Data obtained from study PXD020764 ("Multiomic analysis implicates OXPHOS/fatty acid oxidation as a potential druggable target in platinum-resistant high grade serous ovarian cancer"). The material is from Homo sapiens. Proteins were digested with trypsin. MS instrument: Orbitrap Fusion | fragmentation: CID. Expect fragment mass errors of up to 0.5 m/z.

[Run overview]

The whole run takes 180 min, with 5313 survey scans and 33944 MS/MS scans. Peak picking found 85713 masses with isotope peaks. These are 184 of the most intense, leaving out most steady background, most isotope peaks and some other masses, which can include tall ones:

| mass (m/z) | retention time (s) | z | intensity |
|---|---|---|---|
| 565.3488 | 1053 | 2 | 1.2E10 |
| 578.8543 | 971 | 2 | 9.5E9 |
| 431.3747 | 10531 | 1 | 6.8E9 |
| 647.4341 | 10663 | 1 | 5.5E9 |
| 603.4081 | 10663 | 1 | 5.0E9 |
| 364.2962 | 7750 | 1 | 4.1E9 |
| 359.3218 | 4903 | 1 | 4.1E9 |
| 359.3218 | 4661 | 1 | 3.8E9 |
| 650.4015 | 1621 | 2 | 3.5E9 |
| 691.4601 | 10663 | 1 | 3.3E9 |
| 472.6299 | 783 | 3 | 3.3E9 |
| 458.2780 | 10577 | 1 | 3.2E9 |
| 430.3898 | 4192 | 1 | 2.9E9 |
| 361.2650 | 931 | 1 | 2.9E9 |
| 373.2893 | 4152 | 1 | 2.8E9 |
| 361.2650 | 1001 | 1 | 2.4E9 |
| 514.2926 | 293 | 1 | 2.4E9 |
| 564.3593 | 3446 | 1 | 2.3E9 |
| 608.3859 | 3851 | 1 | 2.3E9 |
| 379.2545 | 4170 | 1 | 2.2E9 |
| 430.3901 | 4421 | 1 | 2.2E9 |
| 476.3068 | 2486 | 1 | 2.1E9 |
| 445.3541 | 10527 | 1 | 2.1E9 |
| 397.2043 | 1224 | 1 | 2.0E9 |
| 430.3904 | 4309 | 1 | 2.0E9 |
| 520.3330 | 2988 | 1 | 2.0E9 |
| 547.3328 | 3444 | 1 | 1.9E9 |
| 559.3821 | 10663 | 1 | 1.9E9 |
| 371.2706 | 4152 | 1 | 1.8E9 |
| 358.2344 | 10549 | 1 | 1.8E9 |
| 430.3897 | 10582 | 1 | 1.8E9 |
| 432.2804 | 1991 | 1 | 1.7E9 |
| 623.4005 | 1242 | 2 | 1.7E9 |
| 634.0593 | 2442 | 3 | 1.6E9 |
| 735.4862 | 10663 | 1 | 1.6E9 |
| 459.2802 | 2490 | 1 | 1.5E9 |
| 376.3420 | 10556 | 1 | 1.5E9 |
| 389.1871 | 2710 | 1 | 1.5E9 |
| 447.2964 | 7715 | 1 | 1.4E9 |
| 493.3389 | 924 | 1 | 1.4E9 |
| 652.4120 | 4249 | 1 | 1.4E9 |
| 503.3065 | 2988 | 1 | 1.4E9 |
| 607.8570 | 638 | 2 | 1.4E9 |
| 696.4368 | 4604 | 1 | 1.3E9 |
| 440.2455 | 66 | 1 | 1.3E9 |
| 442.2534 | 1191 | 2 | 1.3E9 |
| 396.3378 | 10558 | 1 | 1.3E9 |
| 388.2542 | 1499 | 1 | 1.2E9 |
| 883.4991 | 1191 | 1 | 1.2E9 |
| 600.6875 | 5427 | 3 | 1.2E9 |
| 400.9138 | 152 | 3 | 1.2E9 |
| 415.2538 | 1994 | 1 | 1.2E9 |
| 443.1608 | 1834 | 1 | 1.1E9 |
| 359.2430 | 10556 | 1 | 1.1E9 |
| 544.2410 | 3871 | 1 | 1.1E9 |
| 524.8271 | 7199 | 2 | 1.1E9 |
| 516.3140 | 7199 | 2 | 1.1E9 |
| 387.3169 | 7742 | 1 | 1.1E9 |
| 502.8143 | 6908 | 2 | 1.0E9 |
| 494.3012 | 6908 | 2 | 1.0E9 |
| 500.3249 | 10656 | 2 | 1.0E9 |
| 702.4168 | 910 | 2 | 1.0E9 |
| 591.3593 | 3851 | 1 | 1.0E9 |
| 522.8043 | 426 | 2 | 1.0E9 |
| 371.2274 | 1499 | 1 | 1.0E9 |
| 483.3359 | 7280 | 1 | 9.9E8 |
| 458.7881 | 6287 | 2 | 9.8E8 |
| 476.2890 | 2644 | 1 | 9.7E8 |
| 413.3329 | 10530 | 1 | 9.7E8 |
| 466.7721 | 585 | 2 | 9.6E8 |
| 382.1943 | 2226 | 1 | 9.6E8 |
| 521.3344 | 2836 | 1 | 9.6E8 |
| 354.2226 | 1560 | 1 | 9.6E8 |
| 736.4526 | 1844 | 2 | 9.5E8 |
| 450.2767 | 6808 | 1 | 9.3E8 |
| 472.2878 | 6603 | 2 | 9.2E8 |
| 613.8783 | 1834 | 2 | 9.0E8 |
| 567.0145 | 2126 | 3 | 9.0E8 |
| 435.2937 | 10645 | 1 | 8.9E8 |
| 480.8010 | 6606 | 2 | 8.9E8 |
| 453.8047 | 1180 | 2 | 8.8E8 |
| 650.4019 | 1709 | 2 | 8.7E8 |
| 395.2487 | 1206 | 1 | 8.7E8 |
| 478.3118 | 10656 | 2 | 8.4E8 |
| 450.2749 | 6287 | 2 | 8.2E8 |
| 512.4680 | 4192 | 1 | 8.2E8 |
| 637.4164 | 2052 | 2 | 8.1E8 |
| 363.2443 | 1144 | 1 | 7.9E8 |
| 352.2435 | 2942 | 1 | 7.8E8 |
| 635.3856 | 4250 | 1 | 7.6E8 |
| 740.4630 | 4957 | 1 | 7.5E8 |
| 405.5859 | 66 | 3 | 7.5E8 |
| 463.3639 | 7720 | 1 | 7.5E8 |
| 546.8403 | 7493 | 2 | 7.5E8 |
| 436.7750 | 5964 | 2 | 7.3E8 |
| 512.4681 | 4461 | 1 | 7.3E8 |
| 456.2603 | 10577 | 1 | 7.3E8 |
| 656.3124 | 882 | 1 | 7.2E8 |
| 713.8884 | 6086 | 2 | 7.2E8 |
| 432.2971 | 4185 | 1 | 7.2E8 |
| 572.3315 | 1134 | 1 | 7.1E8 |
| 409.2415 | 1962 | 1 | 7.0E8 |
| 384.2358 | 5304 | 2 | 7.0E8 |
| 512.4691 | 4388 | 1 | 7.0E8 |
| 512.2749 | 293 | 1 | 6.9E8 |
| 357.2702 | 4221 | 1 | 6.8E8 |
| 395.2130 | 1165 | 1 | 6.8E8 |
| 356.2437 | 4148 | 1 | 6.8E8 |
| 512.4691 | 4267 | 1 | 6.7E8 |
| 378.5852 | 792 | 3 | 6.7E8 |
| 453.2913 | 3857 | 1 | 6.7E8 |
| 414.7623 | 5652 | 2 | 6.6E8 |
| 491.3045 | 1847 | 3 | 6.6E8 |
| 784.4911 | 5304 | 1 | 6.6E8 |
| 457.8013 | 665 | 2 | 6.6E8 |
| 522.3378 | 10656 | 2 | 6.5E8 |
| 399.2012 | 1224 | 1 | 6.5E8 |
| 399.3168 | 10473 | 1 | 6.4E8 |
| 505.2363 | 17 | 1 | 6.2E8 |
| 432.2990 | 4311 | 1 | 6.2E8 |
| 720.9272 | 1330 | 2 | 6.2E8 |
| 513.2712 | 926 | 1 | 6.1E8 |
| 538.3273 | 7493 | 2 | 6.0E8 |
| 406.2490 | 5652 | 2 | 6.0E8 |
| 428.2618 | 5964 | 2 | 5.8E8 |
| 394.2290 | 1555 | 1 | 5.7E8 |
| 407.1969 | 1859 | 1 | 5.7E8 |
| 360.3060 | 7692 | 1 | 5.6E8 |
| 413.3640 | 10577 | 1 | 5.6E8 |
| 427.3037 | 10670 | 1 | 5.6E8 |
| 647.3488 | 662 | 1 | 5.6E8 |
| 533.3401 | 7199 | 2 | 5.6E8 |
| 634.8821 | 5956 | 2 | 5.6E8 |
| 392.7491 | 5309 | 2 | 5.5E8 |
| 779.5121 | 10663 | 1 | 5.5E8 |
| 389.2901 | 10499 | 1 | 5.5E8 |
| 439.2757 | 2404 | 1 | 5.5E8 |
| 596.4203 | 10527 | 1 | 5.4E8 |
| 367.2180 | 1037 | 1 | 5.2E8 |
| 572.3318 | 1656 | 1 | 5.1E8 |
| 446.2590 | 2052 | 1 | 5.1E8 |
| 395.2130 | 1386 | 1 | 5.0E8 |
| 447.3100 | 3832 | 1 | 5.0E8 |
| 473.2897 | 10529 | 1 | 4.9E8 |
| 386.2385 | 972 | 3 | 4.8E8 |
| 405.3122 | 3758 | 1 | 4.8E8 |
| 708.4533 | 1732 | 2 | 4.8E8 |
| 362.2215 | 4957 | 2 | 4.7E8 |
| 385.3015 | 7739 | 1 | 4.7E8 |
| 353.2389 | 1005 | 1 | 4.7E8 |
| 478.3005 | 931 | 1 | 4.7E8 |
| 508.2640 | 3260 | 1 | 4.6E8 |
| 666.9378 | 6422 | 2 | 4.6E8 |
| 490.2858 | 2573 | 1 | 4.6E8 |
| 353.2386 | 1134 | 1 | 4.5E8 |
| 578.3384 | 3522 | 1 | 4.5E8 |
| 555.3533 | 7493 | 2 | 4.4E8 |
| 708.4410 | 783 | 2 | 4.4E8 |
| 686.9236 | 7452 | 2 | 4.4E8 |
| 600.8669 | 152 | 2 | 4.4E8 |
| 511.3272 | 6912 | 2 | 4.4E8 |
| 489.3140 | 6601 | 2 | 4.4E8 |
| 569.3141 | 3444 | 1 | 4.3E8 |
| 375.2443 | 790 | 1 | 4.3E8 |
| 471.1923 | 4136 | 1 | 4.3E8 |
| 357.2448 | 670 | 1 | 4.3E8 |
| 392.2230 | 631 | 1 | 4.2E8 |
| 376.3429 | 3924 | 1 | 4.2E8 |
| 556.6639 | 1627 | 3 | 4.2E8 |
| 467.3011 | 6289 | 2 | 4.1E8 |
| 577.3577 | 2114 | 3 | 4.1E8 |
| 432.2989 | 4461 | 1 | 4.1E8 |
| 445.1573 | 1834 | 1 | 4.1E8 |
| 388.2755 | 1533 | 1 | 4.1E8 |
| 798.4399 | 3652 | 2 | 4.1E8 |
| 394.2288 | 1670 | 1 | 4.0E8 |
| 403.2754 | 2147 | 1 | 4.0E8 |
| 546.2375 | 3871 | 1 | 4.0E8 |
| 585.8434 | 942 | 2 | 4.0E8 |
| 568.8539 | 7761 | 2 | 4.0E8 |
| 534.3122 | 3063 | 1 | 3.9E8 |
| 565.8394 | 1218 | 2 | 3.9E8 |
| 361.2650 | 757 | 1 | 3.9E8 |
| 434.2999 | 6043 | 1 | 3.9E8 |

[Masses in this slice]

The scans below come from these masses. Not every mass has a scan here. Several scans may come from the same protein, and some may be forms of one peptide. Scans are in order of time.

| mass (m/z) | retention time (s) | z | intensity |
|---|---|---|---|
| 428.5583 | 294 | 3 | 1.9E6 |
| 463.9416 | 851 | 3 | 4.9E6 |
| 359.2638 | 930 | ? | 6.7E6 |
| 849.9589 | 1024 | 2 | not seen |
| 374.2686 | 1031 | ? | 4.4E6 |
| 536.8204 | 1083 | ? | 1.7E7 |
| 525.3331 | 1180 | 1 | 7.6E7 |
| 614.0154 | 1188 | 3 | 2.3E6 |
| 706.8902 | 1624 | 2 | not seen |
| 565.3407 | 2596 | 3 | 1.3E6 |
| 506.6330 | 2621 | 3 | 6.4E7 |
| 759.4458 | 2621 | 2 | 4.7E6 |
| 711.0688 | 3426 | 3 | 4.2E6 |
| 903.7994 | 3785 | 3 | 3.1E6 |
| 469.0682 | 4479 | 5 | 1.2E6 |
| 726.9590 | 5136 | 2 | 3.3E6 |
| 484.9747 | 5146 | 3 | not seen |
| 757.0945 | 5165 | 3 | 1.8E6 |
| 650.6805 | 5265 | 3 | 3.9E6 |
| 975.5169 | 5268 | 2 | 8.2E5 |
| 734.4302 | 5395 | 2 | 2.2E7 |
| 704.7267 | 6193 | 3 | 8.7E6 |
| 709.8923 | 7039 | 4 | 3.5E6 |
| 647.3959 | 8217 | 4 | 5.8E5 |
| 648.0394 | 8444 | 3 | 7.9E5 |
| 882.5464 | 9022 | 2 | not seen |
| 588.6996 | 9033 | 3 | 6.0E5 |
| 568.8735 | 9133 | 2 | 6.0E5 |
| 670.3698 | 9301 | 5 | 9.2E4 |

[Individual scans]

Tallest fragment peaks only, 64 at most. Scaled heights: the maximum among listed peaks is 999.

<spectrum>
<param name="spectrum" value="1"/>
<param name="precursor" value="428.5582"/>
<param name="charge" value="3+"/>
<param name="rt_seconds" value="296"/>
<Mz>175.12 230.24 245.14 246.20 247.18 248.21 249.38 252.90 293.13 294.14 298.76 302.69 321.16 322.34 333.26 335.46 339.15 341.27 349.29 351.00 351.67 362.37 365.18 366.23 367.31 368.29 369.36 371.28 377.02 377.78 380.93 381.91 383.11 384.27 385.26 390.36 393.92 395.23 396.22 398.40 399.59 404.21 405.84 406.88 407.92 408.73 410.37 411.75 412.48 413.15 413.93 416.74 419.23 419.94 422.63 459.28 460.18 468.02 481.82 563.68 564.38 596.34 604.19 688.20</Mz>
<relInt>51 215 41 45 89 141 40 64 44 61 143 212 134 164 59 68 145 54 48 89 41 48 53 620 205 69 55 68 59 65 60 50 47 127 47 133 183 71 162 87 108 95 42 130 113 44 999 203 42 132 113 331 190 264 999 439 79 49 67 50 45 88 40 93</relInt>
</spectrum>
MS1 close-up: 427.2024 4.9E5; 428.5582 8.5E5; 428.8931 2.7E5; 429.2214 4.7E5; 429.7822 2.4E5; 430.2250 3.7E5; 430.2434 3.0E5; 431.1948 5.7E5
Peak annotations:
m/z 175.12: y(1) +R
m/z 322.34: y(2) +F
m/z 459.28: y(3) +H
m/z 230.24: y(3)++
m/z 596.34: y(4) +H
m/z 298.76: y(4)++
m/z 349.29: y(5)++ +T
m/z 377.78: y(6)++ +G
m/z 413.15: b(5)++
m/z 481.82: b(6)++ +H
m/z 422.63: precursor-H2O+++
m/z 460.18: y(3) isotope
Sequence: [+229.1629]-HYGTHHFR (99%)
From: Transducin beta-like protein 3 (TBL3, Q12788)

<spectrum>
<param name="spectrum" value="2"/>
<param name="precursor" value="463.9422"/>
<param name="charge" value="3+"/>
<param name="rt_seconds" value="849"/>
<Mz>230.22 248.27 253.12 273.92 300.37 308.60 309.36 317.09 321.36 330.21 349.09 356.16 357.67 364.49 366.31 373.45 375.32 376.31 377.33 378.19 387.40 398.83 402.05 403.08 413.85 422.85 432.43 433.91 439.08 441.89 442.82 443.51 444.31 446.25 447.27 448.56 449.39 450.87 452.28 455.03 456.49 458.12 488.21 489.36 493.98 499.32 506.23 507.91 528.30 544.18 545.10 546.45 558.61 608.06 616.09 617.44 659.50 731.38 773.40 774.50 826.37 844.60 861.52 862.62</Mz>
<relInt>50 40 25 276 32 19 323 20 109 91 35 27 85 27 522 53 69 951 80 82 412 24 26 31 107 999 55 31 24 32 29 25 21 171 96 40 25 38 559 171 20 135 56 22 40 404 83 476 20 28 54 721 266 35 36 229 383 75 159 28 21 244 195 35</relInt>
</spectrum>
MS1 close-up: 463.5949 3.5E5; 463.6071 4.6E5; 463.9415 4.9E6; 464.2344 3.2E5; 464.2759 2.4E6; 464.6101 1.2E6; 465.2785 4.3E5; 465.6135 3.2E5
Peak annotations:
m/z 376.31: y(1) +K[+229.1629]
m/z 546.45: y(2) +K[+42.0106]
m/z 273.92: y(2)++
m/z 617.44: y(3) +A
m/z 309.36: y(3)++
m/z 773.40: b(5)
m/z 387.40: b(5)++
m/z 844.60: b(6) +A
m/z 422.85: b(6)++
m/z 507.91: b(7)++ +K[+42.0106]
m/z 378.19: b(5)-H2O++
m/z 413.85: b(6)-H2O++
m/z 377.33: y(1) isotope
m/z 774.50: b(5) isotope
Sequence: [+229.1629]-MPSDLAK[+42.0106]K[+229.1629] (65%); or anything else (35%)
From: ATP-binding cassette sub-family F member 2 (ABCF2, Q9UG63), if the peptide is right

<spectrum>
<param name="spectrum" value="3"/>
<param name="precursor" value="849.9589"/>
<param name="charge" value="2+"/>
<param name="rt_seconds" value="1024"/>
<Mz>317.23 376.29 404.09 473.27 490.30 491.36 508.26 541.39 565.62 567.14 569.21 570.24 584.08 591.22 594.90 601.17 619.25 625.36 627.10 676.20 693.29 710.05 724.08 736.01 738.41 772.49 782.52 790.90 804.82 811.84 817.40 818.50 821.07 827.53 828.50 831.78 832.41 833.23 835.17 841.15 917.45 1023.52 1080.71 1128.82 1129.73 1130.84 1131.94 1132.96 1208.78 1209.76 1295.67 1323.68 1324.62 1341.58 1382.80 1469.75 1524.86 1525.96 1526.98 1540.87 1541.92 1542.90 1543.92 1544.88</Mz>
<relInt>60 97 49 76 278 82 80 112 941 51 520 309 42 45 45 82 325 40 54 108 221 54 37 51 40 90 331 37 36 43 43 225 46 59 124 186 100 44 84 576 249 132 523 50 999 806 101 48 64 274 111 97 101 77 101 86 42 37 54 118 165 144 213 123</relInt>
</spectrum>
Peak annotations:
m/z 490.30: y(2) +NK[+229.1629]
m/z 782.52: y(4) +YE
m/z 1023.52: y(6) +K[+42.0106]A
m/z 1080.71: y(7) +G
m/z 1208.78: y(8) +Q
m/z 1295.67: y(9) +S
m/z 1382.80: y(10) +S
m/z 317.23: b(1) +[+229.1629]-S
m/z 404.09: b(2) +S
m/z 676.20: b(5) +SQG
m/z 917.45: b(7) +K[+42.0106]A
m/z 1209.76: b(9) +YE
m/z 1323.68: b(10) +N
m/z 601.17: b(4)-H2O
m/z 828.50: b(6)-H2O
m/z 591.22: a(4)
m/z 818.50: a(6)
m/z 376.29: y(1) or a(2)
m/z 619.25: y(3) or b(4)
m/z 841.15: precursor-H2O++
m/z 1324.62: b(10) isotope
Sequence: [+229.1629]-SSSQGK[+42.0106]AYENK[+229.1629] (99%)
From: Zinc finger protein 22 (ZNF22, P17026)

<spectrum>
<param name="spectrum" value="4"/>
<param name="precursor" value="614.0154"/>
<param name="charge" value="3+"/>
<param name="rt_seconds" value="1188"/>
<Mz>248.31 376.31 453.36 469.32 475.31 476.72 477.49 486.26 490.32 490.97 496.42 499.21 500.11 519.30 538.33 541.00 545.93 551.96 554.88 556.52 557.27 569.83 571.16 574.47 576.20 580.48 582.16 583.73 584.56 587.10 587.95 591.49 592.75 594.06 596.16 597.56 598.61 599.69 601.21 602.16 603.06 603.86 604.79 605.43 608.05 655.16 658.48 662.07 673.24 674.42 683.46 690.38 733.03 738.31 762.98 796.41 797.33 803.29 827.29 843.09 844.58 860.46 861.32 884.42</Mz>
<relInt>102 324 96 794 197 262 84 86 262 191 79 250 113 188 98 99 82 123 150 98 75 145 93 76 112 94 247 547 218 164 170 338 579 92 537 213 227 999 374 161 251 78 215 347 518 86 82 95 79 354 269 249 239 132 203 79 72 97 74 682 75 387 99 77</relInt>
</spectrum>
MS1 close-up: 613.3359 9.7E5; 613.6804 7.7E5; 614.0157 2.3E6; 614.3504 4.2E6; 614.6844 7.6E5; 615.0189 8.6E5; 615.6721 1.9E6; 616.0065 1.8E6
Peak annotations:
m/z 376.31: y(1) +K[+229.1629]
m/z 475.31: y(2) +V
m/z 674.42: y(4) +AQ
m/z 803.29: y(5) +E
m/z 860.46: y(6) +G
m/z 499.21: y(7)++ +H
m/z 673.24: b(5)
m/z 519.30: b(8)++ +K[+42.0106]HG
m/z 583.73: b(9)++ +E
m/z 683.46: b(11)++ +AQ
m/z 733.03: b(12)++ +V
m/z 608.05: precursor-H2O+++
m/z 861.32: y(6) isotope
Sequence: [+229.1629]-AETAAK[+42.0106]HGEAQVK[+229.1629] (99%)
From: Phosphoglycerate mutase 1 (PGAM1, P18669) (or a close relative)

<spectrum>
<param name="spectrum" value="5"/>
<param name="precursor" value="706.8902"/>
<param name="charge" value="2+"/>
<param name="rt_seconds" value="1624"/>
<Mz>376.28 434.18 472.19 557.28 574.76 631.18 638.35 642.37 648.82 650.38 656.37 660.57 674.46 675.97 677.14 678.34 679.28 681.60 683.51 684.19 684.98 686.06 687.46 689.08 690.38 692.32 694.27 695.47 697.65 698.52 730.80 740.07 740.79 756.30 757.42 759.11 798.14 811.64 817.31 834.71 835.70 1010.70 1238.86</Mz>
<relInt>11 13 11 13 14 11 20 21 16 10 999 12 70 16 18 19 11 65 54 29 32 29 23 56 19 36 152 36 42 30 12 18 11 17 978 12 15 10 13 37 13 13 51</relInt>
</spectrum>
Peak annotations:
m/z 656.37: y(6)
m/z 642.37: b(3) +[+229.1629]-NQK[+42.0106]
m/z 757.42: b(4) +D
m/z 1238.86: b(9)
Sequence: [+229.1629]-NQK[+42.0106]DPGVLDR (90%)
From: Protein S100-A11 (S100A11, P31949)

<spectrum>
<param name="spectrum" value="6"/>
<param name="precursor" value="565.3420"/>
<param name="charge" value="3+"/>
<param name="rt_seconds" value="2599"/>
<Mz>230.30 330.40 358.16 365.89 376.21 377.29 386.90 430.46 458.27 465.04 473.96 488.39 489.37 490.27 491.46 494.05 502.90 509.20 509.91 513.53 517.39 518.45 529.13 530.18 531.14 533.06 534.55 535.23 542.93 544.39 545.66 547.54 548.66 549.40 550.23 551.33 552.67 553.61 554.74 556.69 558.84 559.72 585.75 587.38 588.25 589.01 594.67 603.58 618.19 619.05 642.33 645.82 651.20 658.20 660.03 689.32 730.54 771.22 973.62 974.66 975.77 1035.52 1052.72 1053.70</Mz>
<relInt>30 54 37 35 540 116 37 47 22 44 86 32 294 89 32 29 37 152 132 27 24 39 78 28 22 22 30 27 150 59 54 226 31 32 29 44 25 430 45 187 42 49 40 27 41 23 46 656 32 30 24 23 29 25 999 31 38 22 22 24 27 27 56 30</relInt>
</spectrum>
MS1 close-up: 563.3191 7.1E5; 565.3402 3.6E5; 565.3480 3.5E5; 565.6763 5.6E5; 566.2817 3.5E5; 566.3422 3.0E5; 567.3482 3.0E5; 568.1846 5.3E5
Peak annotations:
m/z 376.21: y(1) +K[+229.1629]
m/z 730.54: y(4) +AK[+42.0106]I
m/z 553.61: y(8)++
m/z 588.25: b(4)
m/z 1035.52: b(9)
m/z 660.03: b(11)++ +K[+42.0106]I
m/z 473.96: b(8)-H2O++
m/z 509.20: b(9)-H2O++
m/z 489.37: y(2) or b(3)
m/z 603.58: y(9)++ or b(10)++
m/z 377.29: y(1) isotope
Sequence: [+229.1629]-STAVTTSSAK[+42.0106]IK[+229.1629] (99%)
From: RNA-binding protein Raly (RALY, Q9UKM9)

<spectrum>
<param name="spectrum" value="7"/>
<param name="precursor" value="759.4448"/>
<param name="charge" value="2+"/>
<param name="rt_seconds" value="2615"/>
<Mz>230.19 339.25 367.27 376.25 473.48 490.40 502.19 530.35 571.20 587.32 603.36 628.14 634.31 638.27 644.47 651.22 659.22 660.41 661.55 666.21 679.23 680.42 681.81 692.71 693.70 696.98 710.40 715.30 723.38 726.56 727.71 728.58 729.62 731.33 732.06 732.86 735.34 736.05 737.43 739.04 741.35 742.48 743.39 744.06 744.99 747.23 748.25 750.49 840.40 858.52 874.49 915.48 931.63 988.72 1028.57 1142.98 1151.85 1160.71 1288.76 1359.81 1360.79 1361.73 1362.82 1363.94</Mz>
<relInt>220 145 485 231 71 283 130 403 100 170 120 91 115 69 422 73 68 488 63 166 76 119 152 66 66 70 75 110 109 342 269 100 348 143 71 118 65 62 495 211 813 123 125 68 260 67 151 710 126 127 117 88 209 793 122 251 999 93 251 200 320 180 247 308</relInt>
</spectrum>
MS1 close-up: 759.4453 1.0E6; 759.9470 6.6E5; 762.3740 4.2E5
Peak annotations:
m/z 376.25: y(1) +K[+229.1629]
m/z 490.40: y(2) +N
m/z 603.36: y(3) +L
m/z 660.41: y(4) +G
m/z 874.49: y(6) +LT
m/z 931.63: y(7) +G
m/z 988.72: y(8) +G
m/z 1151.85: y(9) +Y
m/z 367.27: b(1) +[+229.1629]-H
m/z 530.35: b(2) +Y
m/z 587.32: b(3) +G
m/z 644.47: b(4) +G
m/z 858.52: b(6) +LT
m/z 915.48: b(7) +G
m/z 1028.57: b(8) +L
m/z 473.48: y(2)-NH3
m/z 840.40: b(6)-H2O
m/z 339.25: a(1)
m/z 502.19: a(2)
m/z 750.49: precursor-H2O++
m/z 661.55: y(4) isotope
Sequence: [+229.1629]-HYGGLTGLNK[+229.1629] (99%)
From: Phosphoglycerate mutase 1 (PGAM1, P18669) (or a close relative)

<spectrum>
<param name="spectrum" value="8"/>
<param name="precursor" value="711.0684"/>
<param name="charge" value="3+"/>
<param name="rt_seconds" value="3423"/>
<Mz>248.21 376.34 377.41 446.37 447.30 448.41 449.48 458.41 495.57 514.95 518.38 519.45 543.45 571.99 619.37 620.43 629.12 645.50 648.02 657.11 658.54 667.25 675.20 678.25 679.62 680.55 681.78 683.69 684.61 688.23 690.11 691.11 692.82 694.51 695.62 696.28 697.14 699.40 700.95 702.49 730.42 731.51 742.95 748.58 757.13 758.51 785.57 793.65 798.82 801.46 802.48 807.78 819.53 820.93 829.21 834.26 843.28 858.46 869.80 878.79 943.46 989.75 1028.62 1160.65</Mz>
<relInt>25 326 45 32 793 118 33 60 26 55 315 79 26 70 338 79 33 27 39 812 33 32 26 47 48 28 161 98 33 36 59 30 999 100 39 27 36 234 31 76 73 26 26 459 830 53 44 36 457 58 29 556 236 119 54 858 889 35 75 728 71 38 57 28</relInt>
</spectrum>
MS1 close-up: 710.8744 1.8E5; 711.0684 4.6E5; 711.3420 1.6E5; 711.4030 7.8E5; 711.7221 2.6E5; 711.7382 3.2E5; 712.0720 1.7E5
Compared with scan 7, this peptide measures about 613.31 Da heavier. Shared peaks include scan 7's b(6), b(8) and y(1).
Peak annotations:
m/z 376.34: y(1) +K[+229.1629]
m/z 447.30: y(2) +A
m/z 518.38: y(3) +A
m/z 619.37: y(4) +T
m/z 748.58: y(5) +E
m/z 819.53: y(6) +A
m/z 989.75: y(7) +K[+42.0106]
m/z 858.46: b(6)
m/z 1028.62: b(8) +GL
m/z 514.95: b(8)++
m/z 571.99: b(9)++ +N
m/z 657.11: b(10)++ +K[+42.0106]
m/z 692.82: b(11)++ +A
m/z 757.13: b(12)++ +E
m/z 807.78: b(13)++ +T
m/z 843.28: b(14)++ +A
m/z 878.79: b(15)++ +A
m/z 730.42: y(5)-H2O
m/z 683.69: b(11)-H2O++
m/z 377.41: y(1) isotope
m/z 448.41: y(2) isotope
m/z 519.45: y(3) isotope
m/z 620.43: y(4) isotope
Sequence: [+229.1629]-HYGGLTGLNK[+42.0106]AETAAK[+229.1629] (99%)
From: Phosphoglycerate mutase 1 (PGAM1, P18669) (or a close relative)

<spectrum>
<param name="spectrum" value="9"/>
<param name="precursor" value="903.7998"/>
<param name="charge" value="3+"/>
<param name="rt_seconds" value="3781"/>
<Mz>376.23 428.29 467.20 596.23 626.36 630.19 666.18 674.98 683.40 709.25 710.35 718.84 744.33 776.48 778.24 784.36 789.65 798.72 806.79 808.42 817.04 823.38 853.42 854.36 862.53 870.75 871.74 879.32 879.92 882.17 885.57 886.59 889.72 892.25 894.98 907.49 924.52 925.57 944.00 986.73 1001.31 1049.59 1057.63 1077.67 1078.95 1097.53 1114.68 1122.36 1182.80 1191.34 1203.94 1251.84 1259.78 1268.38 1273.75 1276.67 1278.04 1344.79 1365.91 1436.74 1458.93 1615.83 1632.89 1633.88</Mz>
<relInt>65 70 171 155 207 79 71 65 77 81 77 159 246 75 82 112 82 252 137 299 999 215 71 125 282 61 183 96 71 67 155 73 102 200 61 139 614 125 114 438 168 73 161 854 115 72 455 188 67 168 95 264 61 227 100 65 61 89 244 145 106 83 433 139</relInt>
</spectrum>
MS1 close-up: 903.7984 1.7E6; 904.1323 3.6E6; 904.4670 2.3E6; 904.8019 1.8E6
Peak annotations:
m/z 467.20: y(3) +YER
m/z 596.23: y(4) +E
m/z 709.25: y(5) +I
m/z 823.38: y(6) +N
m/z 986.73: y(7) +Y
m/z 1114.68: y(8) +Q
m/z 1251.84: y(9) +H
m/z 626.36: y(9)++
m/z 1365.91: y(10) +N
m/z 683.40: y(10)++
m/z 1436.74: y(11) +A
m/z 718.84: y(11)++
m/z 1632.89: y(13) +PV
m/z 817.04: y(13)++
m/z 1191.34: y(19)++
m/z 428.29: b(2) +[+229.1629]-VV
m/z 744.33: b(5) +TTN
m/z 907.49: b(6) +Y
m/z 1077.67: b(7) +K[+42.0106]
m/z 1273.75: b(9) +PV
m/z 1344.79: b(10) +A
m/z 1458.93: b(11) +N
m/z 798.72: b(12)++ +H
m/z 862.53: b(13)++ +Q
m/z 944.00: b(14)++ +Y
m/z 1001.31: b(15)++ +N
m/z 1057.63: b(16)++ +I
m/z 1122.36: b(17)++ +E
m/z 1203.94: b(18)++ +Y
m/z 1268.38: b(19)++ +E
m/z 1097.53: y(8)-NH3
m/z 1615.83: y(13)-NH3
m/z 889.72: b(6)-H2O
m/z 789.65: b(12)-H2O++
m/z 1633.88: y(13) isotope
Sequence: [+229.1629]-VVTTNYK[+42.0106]PVANHQYNIEYER (99%)
From: General transcription factor IIF subunit 2 (GTF2F2, P13984)

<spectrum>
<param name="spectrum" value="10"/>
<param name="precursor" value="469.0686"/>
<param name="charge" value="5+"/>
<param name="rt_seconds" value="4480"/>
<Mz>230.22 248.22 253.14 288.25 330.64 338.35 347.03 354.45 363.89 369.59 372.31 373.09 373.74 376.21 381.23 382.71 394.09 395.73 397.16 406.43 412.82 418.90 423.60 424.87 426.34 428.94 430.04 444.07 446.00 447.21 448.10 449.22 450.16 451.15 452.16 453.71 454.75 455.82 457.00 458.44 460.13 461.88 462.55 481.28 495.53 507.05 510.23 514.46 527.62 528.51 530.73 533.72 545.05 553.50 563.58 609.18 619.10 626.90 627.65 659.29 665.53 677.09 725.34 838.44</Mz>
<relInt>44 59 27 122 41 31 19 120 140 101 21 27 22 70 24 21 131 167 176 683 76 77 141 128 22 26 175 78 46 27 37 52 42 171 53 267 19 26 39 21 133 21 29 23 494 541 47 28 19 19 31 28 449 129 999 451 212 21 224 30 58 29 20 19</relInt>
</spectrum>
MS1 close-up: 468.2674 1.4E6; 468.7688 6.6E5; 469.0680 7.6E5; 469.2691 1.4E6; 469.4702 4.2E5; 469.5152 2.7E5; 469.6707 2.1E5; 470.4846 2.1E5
Peak annotations:
m/z 288.25: y(2) +IR
m/z 507.05: y(8)++
m/z 563.58: y(9)++ +L
m/z 627.65: y(10)++ +Q
m/z 677.09: y(11)++ +V
m/z 430.04: b(5)++
m/z 545.05: b(7)++ +MV
m/z 609.18: b(8)++ +Q
m/z 406.43: b(8)+++
m/z 665.53: b(9)++ +L
m/z 725.34: y(6)-H2O
Sequence: [+229.1629]-QHLHLMVQLLRPQDDIR (95%)
From: Protein phosphatase Slingshot homolog 3 (SSH3, Q8TE77)

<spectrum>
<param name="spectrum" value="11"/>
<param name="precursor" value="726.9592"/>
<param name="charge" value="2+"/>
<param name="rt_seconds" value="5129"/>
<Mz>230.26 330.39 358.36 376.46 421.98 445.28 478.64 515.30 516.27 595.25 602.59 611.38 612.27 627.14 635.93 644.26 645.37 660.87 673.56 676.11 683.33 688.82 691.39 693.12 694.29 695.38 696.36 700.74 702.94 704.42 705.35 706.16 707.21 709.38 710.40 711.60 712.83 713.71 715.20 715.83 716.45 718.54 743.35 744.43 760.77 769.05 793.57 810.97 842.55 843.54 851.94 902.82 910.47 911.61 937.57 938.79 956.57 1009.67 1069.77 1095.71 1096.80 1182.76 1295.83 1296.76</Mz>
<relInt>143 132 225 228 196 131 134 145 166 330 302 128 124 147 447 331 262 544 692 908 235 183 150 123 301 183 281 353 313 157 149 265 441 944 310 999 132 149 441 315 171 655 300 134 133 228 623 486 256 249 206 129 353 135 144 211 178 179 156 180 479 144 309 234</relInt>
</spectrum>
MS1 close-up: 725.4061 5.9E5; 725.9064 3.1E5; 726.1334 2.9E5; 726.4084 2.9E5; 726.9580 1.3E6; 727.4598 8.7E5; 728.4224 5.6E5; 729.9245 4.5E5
Peak annotations:
m/z 611.38: y(5)
m/z 710.40: y(6) +V
m/z 937.57: y(9) +GAV
m/z 1095.71: y(11) +SA
m/z 358.36: b(1) +[+229.1629]-Q
m/z 445.28: b(2) +S
m/z 516.27: b(3) +A
m/z 644.26: b(5) +GA
m/z 743.35: b(6) +V
m/z 842.55: b(7) +V
m/z 627.14: b(5)-NH3
m/z 744.43: b(6) isotope
Sequence: [+229.1629]-QSAGAVVIILPR (90%)
From: BOS complex subunit NCLN (NCLN, Q969V3)

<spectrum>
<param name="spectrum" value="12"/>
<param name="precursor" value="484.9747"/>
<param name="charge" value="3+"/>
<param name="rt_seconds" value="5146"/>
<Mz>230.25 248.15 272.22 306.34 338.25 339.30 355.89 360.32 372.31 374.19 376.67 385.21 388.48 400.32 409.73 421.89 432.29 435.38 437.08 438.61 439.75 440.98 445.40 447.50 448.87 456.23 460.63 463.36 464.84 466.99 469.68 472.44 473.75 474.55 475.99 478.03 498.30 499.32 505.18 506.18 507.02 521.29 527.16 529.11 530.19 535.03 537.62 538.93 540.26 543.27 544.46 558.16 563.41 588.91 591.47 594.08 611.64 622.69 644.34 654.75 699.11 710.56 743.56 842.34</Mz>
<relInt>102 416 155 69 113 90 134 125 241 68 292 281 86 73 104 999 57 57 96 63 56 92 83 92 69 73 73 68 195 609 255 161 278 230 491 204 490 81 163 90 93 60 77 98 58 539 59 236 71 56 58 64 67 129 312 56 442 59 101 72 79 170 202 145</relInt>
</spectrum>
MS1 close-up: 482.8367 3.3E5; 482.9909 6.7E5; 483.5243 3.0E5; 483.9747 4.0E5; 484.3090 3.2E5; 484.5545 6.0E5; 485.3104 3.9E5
The same neutral mass as scan 11, at another charge and at about the same time. Shared peaks include scan 11's b(2), b(5), b(6), b(7), y(5) and y(6).
Peak annotations:
m/z 272.22: y(2) +PR
m/z 385.21: y(3) +L
m/z 498.30: y(4) +I
m/z 611.64: y(5) +I
m/z 306.34: y(5)++
m/z 710.56: y(6) +V
m/z 355.89: y(6)++
m/z 440.98: y(8)++ +AV
m/z 505.18: y(10)++ +AG
m/z 445.40: b(2) +[+229.1629]-QS
m/z 644.34: b(5) +AGA
m/z 743.56: b(6) +V
m/z 372.31: b(6)++
m/z 842.34: b(7) +V
m/z 421.89: b(7)++
m/z 535.03: b(9)++ +II
m/z 591.47: b(10)++ +L
m/z 469.68: y(9)++ or b(8)-H2O++
Sequence: [+229.1629]-QSAGAVVIILPR (99%)
From: BOS complex subunit NCLN (NCLN, Q969V3)

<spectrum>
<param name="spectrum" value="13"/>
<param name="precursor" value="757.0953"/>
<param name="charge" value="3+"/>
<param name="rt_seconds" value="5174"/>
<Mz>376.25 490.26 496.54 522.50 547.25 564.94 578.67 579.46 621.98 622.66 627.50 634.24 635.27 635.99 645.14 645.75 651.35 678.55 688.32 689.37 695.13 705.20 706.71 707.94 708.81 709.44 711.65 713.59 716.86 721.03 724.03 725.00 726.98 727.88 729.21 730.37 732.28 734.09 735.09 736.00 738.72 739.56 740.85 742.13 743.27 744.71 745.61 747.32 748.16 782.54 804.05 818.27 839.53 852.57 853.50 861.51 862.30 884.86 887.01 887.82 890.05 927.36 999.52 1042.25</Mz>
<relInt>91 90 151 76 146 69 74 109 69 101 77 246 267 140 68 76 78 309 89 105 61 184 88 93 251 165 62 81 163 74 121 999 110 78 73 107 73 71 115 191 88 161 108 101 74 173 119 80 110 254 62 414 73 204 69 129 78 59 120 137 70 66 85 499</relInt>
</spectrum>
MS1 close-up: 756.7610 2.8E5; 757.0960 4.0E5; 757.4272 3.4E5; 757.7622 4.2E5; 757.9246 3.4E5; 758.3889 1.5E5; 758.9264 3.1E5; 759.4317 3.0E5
Peak annotations:
m/z 376.25: y(1) +K[+229.1629]
m/z 490.26: y(3) +GG
m/z 547.25: y(4) +G
m/z 634.24: y(5) +S
m/z 705.20: y(6) +A
m/z 999.52: y(8) +FF
m/z 695.13: b(4)
m/z 578.67: b(8)++
m/z 635.27: b(9)++ +L
m/z 708.81: b(10)++ +F
m/z 782.54: b(11)++ +F
m/z 818.27: b(12)++ +A
m/z 861.51: b(13)++ +S
m/z 890.05: b(14)++ +G
m/z 688.32: y(6)-NH3
m/z 852.57: y(7) or b(13)-H2O++
Sequence: [+229.1629]-RTHAAYNLLFFASGGGK[+229.1629] selected as M+1 (99%)
From: BOS complex subunit NCLN (NCLN, Q969V3)

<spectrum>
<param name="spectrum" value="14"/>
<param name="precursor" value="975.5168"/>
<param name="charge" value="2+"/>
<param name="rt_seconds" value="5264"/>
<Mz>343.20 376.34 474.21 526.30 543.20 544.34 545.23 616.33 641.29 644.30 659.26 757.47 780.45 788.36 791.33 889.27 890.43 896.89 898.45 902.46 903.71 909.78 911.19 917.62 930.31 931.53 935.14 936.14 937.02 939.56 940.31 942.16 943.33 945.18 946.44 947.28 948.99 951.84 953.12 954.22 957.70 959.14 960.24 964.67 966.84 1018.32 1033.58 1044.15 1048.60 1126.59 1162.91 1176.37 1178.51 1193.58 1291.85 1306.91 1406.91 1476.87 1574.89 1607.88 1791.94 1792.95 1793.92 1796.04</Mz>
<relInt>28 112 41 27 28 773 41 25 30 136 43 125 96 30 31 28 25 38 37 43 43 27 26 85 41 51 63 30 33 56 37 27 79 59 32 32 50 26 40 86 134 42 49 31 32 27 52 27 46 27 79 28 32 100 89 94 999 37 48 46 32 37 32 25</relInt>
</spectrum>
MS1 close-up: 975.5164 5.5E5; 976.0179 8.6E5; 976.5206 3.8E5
Peak annotations:
m/z 376.34: y(1) +K[+229.1629]
m/z 544.34: y(3) +PA
m/z 659.26: y(4) +D
m/z 788.36: y(5) +E
m/z 902.46: y(6) +N
m/z 1033.58: y(7) +M
m/z 1193.58: y(8) +C[+57.0215]
m/z 1306.91: y(9) +I
m/z 1476.87: y(10) +K[+42.0106]
m/z 1607.88: y(11) +M
m/z 343.20: b(1) +[+229.1629]-L
m/z 474.21: b(2) +M
m/z 644.30: b(3) +K[+42.0106]
m/z 757.47: b(4) +I
m/z 917.62: b(5) +C[+57.0215]
m/z 1048.60: b(6) +M
m/z 1291.85: b(8) +NE
m/z 1406.91: b(9) +D
m/z 1574.89: b(11) +PA
m/z 616.33: a(3)
m/z 545.23: y(3) isotope
Sequence: [+229.1629]-LMK[+42.0106]IC[+57.0215]MNEDPAK[+229.1629] (99%)
From: Scaffold protein ILK (ILK, Q13418)

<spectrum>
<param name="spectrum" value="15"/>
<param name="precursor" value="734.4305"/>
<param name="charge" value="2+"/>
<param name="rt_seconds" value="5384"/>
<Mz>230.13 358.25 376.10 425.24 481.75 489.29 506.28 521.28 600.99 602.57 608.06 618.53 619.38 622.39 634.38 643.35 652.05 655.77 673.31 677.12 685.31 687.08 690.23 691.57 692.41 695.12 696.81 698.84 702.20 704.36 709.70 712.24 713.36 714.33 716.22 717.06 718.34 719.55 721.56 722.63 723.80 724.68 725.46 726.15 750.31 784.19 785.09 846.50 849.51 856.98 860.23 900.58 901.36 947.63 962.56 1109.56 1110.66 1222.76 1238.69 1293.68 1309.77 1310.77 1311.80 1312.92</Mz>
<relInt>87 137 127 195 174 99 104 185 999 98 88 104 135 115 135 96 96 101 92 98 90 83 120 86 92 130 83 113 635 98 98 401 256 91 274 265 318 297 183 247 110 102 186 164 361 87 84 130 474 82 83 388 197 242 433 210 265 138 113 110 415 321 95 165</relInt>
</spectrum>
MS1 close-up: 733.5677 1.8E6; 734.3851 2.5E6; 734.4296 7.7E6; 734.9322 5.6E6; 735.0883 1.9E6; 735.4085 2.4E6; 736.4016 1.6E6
Peak annotations:
m/z 506.28: y(4)
m/z 619.38: y(5) +I
m/z 718.34: y(6) +V
m/z 846.50: y(7) +Q
m/z 947.63: y(8) +T
m/z 1110.66: y(9) +Y
m/z 358.25: b(2) +[+229.1629]-GA
m/z 521.28: b(3) +Y
m/z 622.39: b(4) +T
m/z 750.31: b(5) +Q
m/z 849.51: b(6) +V
m/z 962.56: b(7) +I
m/z 1109.56: b(8) +F
m/z 1222.76: b(9) +L
m/z 1293.68: b(10) +A
m/z 489.29: y(4)-NH3
m/z 725.46: precursor-H2O++
Sequence: [+229.1629]-GAYTQVIFLAR (99%)
From: Lysosomal alpha-glucosidase (GAA, P10253)

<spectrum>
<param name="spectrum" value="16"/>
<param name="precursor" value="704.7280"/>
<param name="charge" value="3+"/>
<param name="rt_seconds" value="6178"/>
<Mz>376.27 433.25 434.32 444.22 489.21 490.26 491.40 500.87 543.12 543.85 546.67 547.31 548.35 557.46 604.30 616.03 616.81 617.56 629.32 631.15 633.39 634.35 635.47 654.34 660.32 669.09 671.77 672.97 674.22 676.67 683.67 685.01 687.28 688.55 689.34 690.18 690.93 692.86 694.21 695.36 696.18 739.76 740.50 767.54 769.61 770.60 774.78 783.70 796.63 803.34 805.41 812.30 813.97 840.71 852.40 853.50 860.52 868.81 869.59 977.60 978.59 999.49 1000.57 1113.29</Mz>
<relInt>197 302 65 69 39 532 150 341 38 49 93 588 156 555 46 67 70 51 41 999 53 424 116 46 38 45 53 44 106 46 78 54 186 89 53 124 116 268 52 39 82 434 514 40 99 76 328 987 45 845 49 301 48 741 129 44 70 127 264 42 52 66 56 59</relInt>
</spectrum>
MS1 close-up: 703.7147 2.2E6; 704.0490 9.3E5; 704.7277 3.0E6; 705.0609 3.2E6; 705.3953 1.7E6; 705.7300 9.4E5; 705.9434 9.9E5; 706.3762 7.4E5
Peak annotations:
m/z 376.27: y(1) +K[+229.1629]
m/z 433.25: y(2) +G
m/z 490.26: y(3) +G
m/z 547.31: y(4) +G
m/z 634.35: y(5) +S
m/z 852.40: y(7) +FA
m/z 999.49: y(8) +F
m/z 444.22: b(6)++
m/z 557.46: b(8)++ +LL
m/z 631.15: b(9)++ +F
m/z 739.76: b(11)++ +FA
m/z 783.70: b(12)++ +S
m/z 812.30: b(13)++ +G
m/z 840.71: b(14)++ +G
m/z 868.81: b(15)++ +G
m/z 687.28: y(6)-H2O
m/z 434.32: y(2) isotope
m/z 491.40: y(3) isotope
m/z 548.35: y(4) isotope
m/z 635.47: y(5) isotope
m/z 853.50: y(7) isotope
Sequence: [+229.1629]-THAAYNLLFFASGGGK[+229.1629] (99%)
From: BOS complex subunit NCLN (NCLN, Q969V3)

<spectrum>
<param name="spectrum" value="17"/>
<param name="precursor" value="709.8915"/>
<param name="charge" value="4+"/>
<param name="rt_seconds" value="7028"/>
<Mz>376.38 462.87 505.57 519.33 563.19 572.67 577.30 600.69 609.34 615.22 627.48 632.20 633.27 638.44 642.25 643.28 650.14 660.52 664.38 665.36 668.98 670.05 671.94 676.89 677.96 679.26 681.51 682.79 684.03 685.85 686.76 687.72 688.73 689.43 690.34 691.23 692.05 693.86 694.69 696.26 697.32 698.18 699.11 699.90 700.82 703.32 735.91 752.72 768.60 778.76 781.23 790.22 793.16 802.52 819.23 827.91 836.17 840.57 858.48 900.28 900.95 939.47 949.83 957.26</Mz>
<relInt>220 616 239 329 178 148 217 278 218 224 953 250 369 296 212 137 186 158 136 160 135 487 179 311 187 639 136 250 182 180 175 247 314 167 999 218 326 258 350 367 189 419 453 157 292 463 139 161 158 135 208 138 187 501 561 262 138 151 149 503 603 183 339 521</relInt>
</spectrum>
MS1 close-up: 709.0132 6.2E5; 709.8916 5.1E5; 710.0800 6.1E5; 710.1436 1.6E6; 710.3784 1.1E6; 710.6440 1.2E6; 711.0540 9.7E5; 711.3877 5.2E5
Peak annotations:
m/z 632.20: y(6)
m/z 703.32: y(7) +A
m/z 802.52: y(8) +V
m/z 939.47: y(9) +H
m/z 768.60: y(14)++
m/z 819.23: y(15)++ +T
m/z 900.95: y(16)++ +Y
m/z 957.26: y(17)++ +L
m/z 577.30: b(3) +[+229.1629]-YAL
m/z 690.34: b(4) +L
m/z 462.87: b(6)++ +PH
m/z 519.33: b(7)++ +L
m/z 949.83: b(14)++
m/z 679.26: b(15)+++ +H
m/z 615.22: y(6)-NH3
m/z 638.44: y(12)++ or y(17)+++
m/z 691.23: b(4) isotope
Sequence: [+229.1629]-YALLPHLYTLFHQAHVAGETVAR (99%)
From: Lysosomal alpha-glucosidase (GAA, P10253)

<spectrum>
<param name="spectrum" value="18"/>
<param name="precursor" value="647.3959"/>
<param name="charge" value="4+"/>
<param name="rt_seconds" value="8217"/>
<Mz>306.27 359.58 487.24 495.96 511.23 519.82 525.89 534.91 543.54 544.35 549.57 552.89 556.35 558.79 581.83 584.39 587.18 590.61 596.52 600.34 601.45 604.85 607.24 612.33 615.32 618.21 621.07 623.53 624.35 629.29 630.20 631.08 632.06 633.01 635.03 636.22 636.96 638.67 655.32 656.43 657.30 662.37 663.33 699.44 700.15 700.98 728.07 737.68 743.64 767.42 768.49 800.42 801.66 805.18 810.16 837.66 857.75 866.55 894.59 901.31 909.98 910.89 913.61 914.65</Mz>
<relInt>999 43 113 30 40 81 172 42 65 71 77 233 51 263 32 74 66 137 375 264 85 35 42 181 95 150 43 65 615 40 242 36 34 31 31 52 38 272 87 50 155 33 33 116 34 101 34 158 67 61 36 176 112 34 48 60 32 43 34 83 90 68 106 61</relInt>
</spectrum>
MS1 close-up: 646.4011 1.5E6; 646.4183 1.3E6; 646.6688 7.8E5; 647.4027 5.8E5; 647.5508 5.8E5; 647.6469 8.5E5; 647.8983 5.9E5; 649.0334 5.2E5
Peak annotations:
m/z 487.24: y(4)
m/z 600.34: y(5) +I
m/z 699.44: y(6) +V
m/z 800.42: y(7) +T
m/z 913.61: y(8) +L
m/z 866.55: y(15)++
m/z 909.98: y(16)++ +S
m/z 584.39: b(4)
m/z 655.32: b(5) +A
m/z 525.89: b(13)+++
m/z 558.79: b(14)+++ +V
m/z 596.52: b(15)+++ +L
m/z 630.20: b(16)+++ +T
m/z 700.98: b(18)+++ +VI
m/z 601.45: y(5) isotope
m/z 914.65: y(8) isotope
Sequence: [+229.1629]-ALGLAISLDRPHTVLTVIQAIR (99%)
From: Transducin beta-like protein 3 (TBL3, Q12788)

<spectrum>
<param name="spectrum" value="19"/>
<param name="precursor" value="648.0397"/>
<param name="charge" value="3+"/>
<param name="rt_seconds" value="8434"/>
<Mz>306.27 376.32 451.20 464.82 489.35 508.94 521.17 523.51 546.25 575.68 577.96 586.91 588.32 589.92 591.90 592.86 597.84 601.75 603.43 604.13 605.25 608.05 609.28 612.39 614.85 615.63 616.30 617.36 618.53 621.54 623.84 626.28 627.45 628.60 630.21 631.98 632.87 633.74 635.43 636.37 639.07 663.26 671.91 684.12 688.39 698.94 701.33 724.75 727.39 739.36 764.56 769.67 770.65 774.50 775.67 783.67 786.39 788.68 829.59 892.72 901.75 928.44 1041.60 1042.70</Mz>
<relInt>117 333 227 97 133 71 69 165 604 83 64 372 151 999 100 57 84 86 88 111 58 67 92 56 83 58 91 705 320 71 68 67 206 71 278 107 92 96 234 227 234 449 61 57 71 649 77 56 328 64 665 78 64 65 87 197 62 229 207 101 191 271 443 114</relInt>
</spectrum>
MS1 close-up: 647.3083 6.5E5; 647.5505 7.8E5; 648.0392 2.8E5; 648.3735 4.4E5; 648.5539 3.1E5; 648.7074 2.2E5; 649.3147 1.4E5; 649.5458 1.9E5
Peak annotations:
m/z 376.32: y(1) +K[+229.1629]
m/z 489.35: y(2) +L
m/z 546.25: y(3) +G
m/z 617.36: y(4) +A
m/z 764.56: y(5) +F
m/z 901.75: y(6) +H
m/z 451.20: y(6)++
m/z 775.67: y(12)++
m/z 627.45: b(3) +[+229.1629]-YSF
m/z 829.59: b(5) +MA
m/z 928.44: b(6) +V
m/z 464.82: b(6)++
m/z 1041.60: b(7) +I
m/z 589.92: b(8)++ +H
m/z 663.26: b(9)++ +F
m/z 698.94: b(10)++ +A
m/z 727.39: b(11)++ +G
m/z 609.28: b(3)-H2O
m/z 618.53: y(4) isotope
m/z 628.60: b(3) isotope
m/z 1042.70: b(7) isotope
Sequence: [+229.1629]-YSFMAVIHFAGLK[+229.1629] (99%)
From: UDP-glucose 4-epimerase (GALE, Q14376)

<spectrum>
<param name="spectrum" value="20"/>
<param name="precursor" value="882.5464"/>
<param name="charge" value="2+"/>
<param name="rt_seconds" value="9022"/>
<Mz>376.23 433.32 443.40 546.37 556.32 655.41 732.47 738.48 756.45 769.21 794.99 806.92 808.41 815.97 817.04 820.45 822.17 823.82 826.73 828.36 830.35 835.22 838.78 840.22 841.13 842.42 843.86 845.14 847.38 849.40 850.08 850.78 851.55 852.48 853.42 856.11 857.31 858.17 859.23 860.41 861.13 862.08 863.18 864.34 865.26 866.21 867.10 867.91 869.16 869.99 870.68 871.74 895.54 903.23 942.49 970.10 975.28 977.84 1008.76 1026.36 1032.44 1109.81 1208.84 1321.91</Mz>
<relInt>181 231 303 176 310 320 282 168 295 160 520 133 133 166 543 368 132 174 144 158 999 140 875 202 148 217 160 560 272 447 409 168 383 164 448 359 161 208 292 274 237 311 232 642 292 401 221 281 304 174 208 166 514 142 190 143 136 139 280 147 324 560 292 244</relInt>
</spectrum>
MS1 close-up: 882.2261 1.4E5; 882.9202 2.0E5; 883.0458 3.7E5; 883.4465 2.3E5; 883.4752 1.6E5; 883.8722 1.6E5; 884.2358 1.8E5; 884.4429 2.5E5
Peak annotations:
m/z 376.23: y(1) +K[+229.1629]
m/z 433.32: y(2) +G
m/z 546.37: y(3) +L
m/z 732.47: y(4) +W
m/z 895.54: y(5) +Y
m/z 1008.76: y(6) +I
m/z 1109.81: y(7) +T
m/z 1208.84: y(8) +V
m/z 1321.91: y(9) +L
m/z 443.40: b(2) +[+229.1629]-NV
m/z 556.32: b(3) +L
m/z 655.41: b(4) +V
m/z 756.45: b(5) +T
m/z 1032.44: b(7) +IY
m/z 738.48: b(5)-H2O
m/z 851.55: b(6)-H2O
Sequence: [+229.1629]-NVLVTIYWLGK[+229.1629] (99%)
From: LIM and calponin homology domains-containing protein 1 (LIMCH1, Q9UPQ0)

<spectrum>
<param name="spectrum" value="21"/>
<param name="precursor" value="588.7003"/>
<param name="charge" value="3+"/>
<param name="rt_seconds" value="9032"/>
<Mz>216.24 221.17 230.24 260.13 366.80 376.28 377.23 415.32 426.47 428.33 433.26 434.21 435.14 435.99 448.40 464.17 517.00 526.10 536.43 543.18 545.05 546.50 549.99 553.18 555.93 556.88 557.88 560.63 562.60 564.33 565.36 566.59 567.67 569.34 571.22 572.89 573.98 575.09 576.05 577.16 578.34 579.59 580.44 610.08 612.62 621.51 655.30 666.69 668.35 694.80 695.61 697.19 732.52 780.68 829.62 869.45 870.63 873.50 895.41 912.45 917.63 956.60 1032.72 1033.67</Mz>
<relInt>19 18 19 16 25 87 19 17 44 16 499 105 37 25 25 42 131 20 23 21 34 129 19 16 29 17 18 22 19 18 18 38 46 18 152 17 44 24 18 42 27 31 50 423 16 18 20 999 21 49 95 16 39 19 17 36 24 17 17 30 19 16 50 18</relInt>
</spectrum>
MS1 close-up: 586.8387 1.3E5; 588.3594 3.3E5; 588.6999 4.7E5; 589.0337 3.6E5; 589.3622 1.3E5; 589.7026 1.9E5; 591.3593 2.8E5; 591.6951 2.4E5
The same neutral mass as scan 20, at another charge and at about the same time. Recurring here: scan 20's b(7), y(1), y(2), y(3) and y(4).
Peak annotations:
m/z 376.28: y(1) +K[+229.1629]
m/z 433.26: y(2) +G
m/z 546.50: y(3) +L
m/z 732.52: y(4) +W
m/z 366.80: y(4)++
m/z 448.40: y(5)++ +Y
m/z 869.45: b(6)
m/z 1032.72: b(7) +Y
m/z 517.00: b(7)++
m/z 610.08: b(8)++ +W
m/z 666.69: b(9)++ +L
m/z 377.23: y(1) isotope
m/z 434.21: y(2) isotope
m/z 870.63: b(6) isotope
m/z 1033.67: b(7) isotope
Sequence: [+229.1629]-NVLVTIYWLGK[+229.1629] (99%)
From: LIM and calponin homology domains-containing protein 1 (LIMCH1, Q9UPQ0)

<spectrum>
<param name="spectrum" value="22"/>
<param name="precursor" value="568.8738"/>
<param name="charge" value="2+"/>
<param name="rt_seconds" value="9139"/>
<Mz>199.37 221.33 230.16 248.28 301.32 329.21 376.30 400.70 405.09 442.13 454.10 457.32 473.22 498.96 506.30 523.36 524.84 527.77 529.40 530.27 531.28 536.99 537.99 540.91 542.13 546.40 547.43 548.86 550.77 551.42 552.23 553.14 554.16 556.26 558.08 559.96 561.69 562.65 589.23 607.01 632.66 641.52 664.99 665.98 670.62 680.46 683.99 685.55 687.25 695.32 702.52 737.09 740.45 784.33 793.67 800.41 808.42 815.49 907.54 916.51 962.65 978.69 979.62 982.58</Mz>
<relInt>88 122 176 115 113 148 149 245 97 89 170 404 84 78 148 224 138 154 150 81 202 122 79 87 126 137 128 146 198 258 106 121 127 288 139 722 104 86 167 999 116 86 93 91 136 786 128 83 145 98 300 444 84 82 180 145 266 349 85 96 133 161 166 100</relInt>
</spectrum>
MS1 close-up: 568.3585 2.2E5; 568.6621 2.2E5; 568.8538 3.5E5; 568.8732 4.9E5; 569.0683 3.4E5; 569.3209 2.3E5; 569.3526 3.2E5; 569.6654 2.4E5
Peak annotations:
m/z 695.32: y(5)
m/z 808.42: y(6) +L
m/z 329.21: b(1) +[+229.1629]-V
m/z 442.13: b(2) +L
m/z 589.23: b(3) +F
m/z 702.52: b(4) +I
m/z 815.49: b(5) +L
m/z 962.65: b(6) +F
m/z 531.28: y(4)-NH3
m/z 559.96: precursor-H2O++
Sequence: [+229.1629]-VLFILFR (95%)
From: WD repeat-containing protein 81 (WDR81, Q562E7)

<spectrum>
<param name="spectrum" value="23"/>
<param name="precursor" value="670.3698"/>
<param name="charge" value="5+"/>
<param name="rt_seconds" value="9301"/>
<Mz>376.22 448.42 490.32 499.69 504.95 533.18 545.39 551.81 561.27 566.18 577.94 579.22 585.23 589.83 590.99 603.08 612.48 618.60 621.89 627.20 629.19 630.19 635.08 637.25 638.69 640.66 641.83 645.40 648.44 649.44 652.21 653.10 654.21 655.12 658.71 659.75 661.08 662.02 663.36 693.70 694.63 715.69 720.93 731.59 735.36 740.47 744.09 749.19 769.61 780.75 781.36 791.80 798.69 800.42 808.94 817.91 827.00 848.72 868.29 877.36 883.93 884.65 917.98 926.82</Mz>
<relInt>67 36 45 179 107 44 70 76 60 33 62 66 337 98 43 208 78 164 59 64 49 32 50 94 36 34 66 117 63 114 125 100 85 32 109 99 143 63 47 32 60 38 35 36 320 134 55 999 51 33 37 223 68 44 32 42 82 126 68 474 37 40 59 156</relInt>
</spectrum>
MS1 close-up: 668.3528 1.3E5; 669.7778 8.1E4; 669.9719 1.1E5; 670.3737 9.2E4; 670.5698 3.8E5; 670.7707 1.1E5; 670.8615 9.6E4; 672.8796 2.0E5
Peak annotations:
m/z 376.22: y(1) +K[+229.1629]
m/z 490.32: y(2) +N
m/z 504.95: y(6)++
m/z 618.60: y(8)++ +NI
m/z 749.19: y(10)++ +C[+57.0215]T
m/z 827.00: y(12)++ +GV
m/z 589.83: y(13)+++ +N
m/z 735.36: b(11)++
m/z 791.80: b(12)++ +L
m/z 848.72: b(13)++ +N
m/z 926.82: b(15)++ +GV
m/z 740.47: y(4)-H2O
m/z 877.36: b(14)++ or y(5)-H2O
Sequence: [+229.1629]-ILVLVSHSQDFLNGVC[+57.0215]TNIIHMHNK[+229.1629] (98%)
From: ATP-binding cassette sub-family F member 2 (ABCF2, Q9UG63)

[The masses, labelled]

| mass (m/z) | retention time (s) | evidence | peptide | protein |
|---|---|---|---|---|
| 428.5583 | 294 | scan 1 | [+229.1629]-HYGTHHFR | TBL3 |
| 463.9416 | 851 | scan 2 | [+229.1629]-MPSDLAK[+42.0106]K[+229.1629] (uncertain) | ABCF2, if the peptide is right |
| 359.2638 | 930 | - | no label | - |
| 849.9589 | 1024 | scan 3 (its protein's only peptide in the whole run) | [+229.1629]-SSSQGK[+42.0106]AYENK[+229.1629] | ZNF22 (rests on one peptide) |
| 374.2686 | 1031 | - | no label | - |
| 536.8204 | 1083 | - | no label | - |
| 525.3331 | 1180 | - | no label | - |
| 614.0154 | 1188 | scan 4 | [+229.1629]-AETAAK[+42.0106]HGEAQVK[+229.1629] | PGAM1 (or a close relative) |
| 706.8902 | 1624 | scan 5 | [+229.1629]-NQK[+42.0106]DPGVLDR | S100A11 |
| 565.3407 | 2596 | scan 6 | [+229.1629]-STAVTTSSAK[+42.0106]IK[+229.1629] | RALY |
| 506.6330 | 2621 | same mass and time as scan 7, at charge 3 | [+229.1629]-HYGGLTGLNK[+229.1629] | PGAM1 (or a close relative) |
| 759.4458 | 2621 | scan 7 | [+229.1629]-HYGGLTGLNK[+229.1629] | PGAM1 (or a close relative) |
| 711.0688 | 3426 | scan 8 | [+229.1629]-HYGGLTGLNK[+42.0106]AETAAK[+229.1629] | PGAM1 (or a close relative) |
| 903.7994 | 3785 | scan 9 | [+229.1629]-VVTTNYK[+42.0106]PVANHQYNIEYER | GTF2F2 |
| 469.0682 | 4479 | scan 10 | [+229.1629]-QHLHLMVQLLRPQDDIR | SSH3 |
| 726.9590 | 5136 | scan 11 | [+229.1629]-QSAGAVVIILPR | NCLN |
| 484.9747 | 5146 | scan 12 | [+229.1629]-QSAGAVVIILPR | NCLN |
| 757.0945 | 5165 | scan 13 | [+229.1629]-RTHAAYNLLFFASGGGK[+229.1629] selected as M+1 | NCLN |
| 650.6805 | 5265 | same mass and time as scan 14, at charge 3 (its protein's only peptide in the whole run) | [+229.1629]-LMK[+42.0106]IC[+57.0215]MNEDPAK[+229.1629] | ILK (rests on one peptide) |
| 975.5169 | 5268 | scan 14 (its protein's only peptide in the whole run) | [+229.1629]-LMK[+42.0106]IC[+57.0215]MNEDPAK[+229.1629] | ILK (rests on one peptide) |
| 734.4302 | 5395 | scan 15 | [+229.1629]-GAYTQVIFLAR | GAA |
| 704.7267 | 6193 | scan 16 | [+229.1629]-THAAYNLLFFASGGGK[+229.1629] | NCLN |
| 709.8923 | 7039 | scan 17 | [+229.1629]-YALLPHLYTLFHQAHVAGETVAR | GAA |
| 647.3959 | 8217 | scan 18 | [+229.1629]-ALGLAISLDRPHTVLTVIQAIR | TBL3 |
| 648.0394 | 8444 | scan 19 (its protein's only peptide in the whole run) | [+229.1629]-YSFMAVIHFAGLK[+229.1629] | GALE (rests on one peptide) |
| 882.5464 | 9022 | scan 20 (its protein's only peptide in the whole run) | [+229.1629]-NVLVTIYWLGK[+229.1629] | LIMCH1 (rests on one peptide) |
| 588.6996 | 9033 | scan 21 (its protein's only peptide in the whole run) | [+229.1629]-NVLVTIYWLGK[+229.1629] | LIMCH1 (rests on one peptide) |
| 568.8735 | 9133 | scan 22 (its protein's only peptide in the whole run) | [+229.1629]-VLFILFR | WDR81 (rests on one peptide) |
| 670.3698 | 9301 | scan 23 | [+229.1629]-ILVLVSHSQDFLNGVC[+57.0215]TNIIHMHNK[+229.1629] | ABCF2 |

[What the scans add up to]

- Scans 1 and 18: 2 peptides of Transducin beta-like protein 3 (TBL3, Q12788). These scans cover residues 141-148 and 669-690 of its 808 residues.
- Scans 4, 7 and 8: 3 peptides of Phosphoglycerate mutase 1 (PGAM1, P18669). These scans cover residues 91-113 of its 254 residues. Each could also come from a close relative.
- Scans 11, 12, 13 and 16: 3 peptides of BOS complex subunit NCLN (NCLN, Q969V3). These scans cover residues 103-114 and 263-279 of its 563 residues.
- Scans 15 and 17: 2 peptides of Lysosomal alpha-glucosidase (GAA, P10253). These scans cover residues 703-725 and 871-881 of its 952 residues.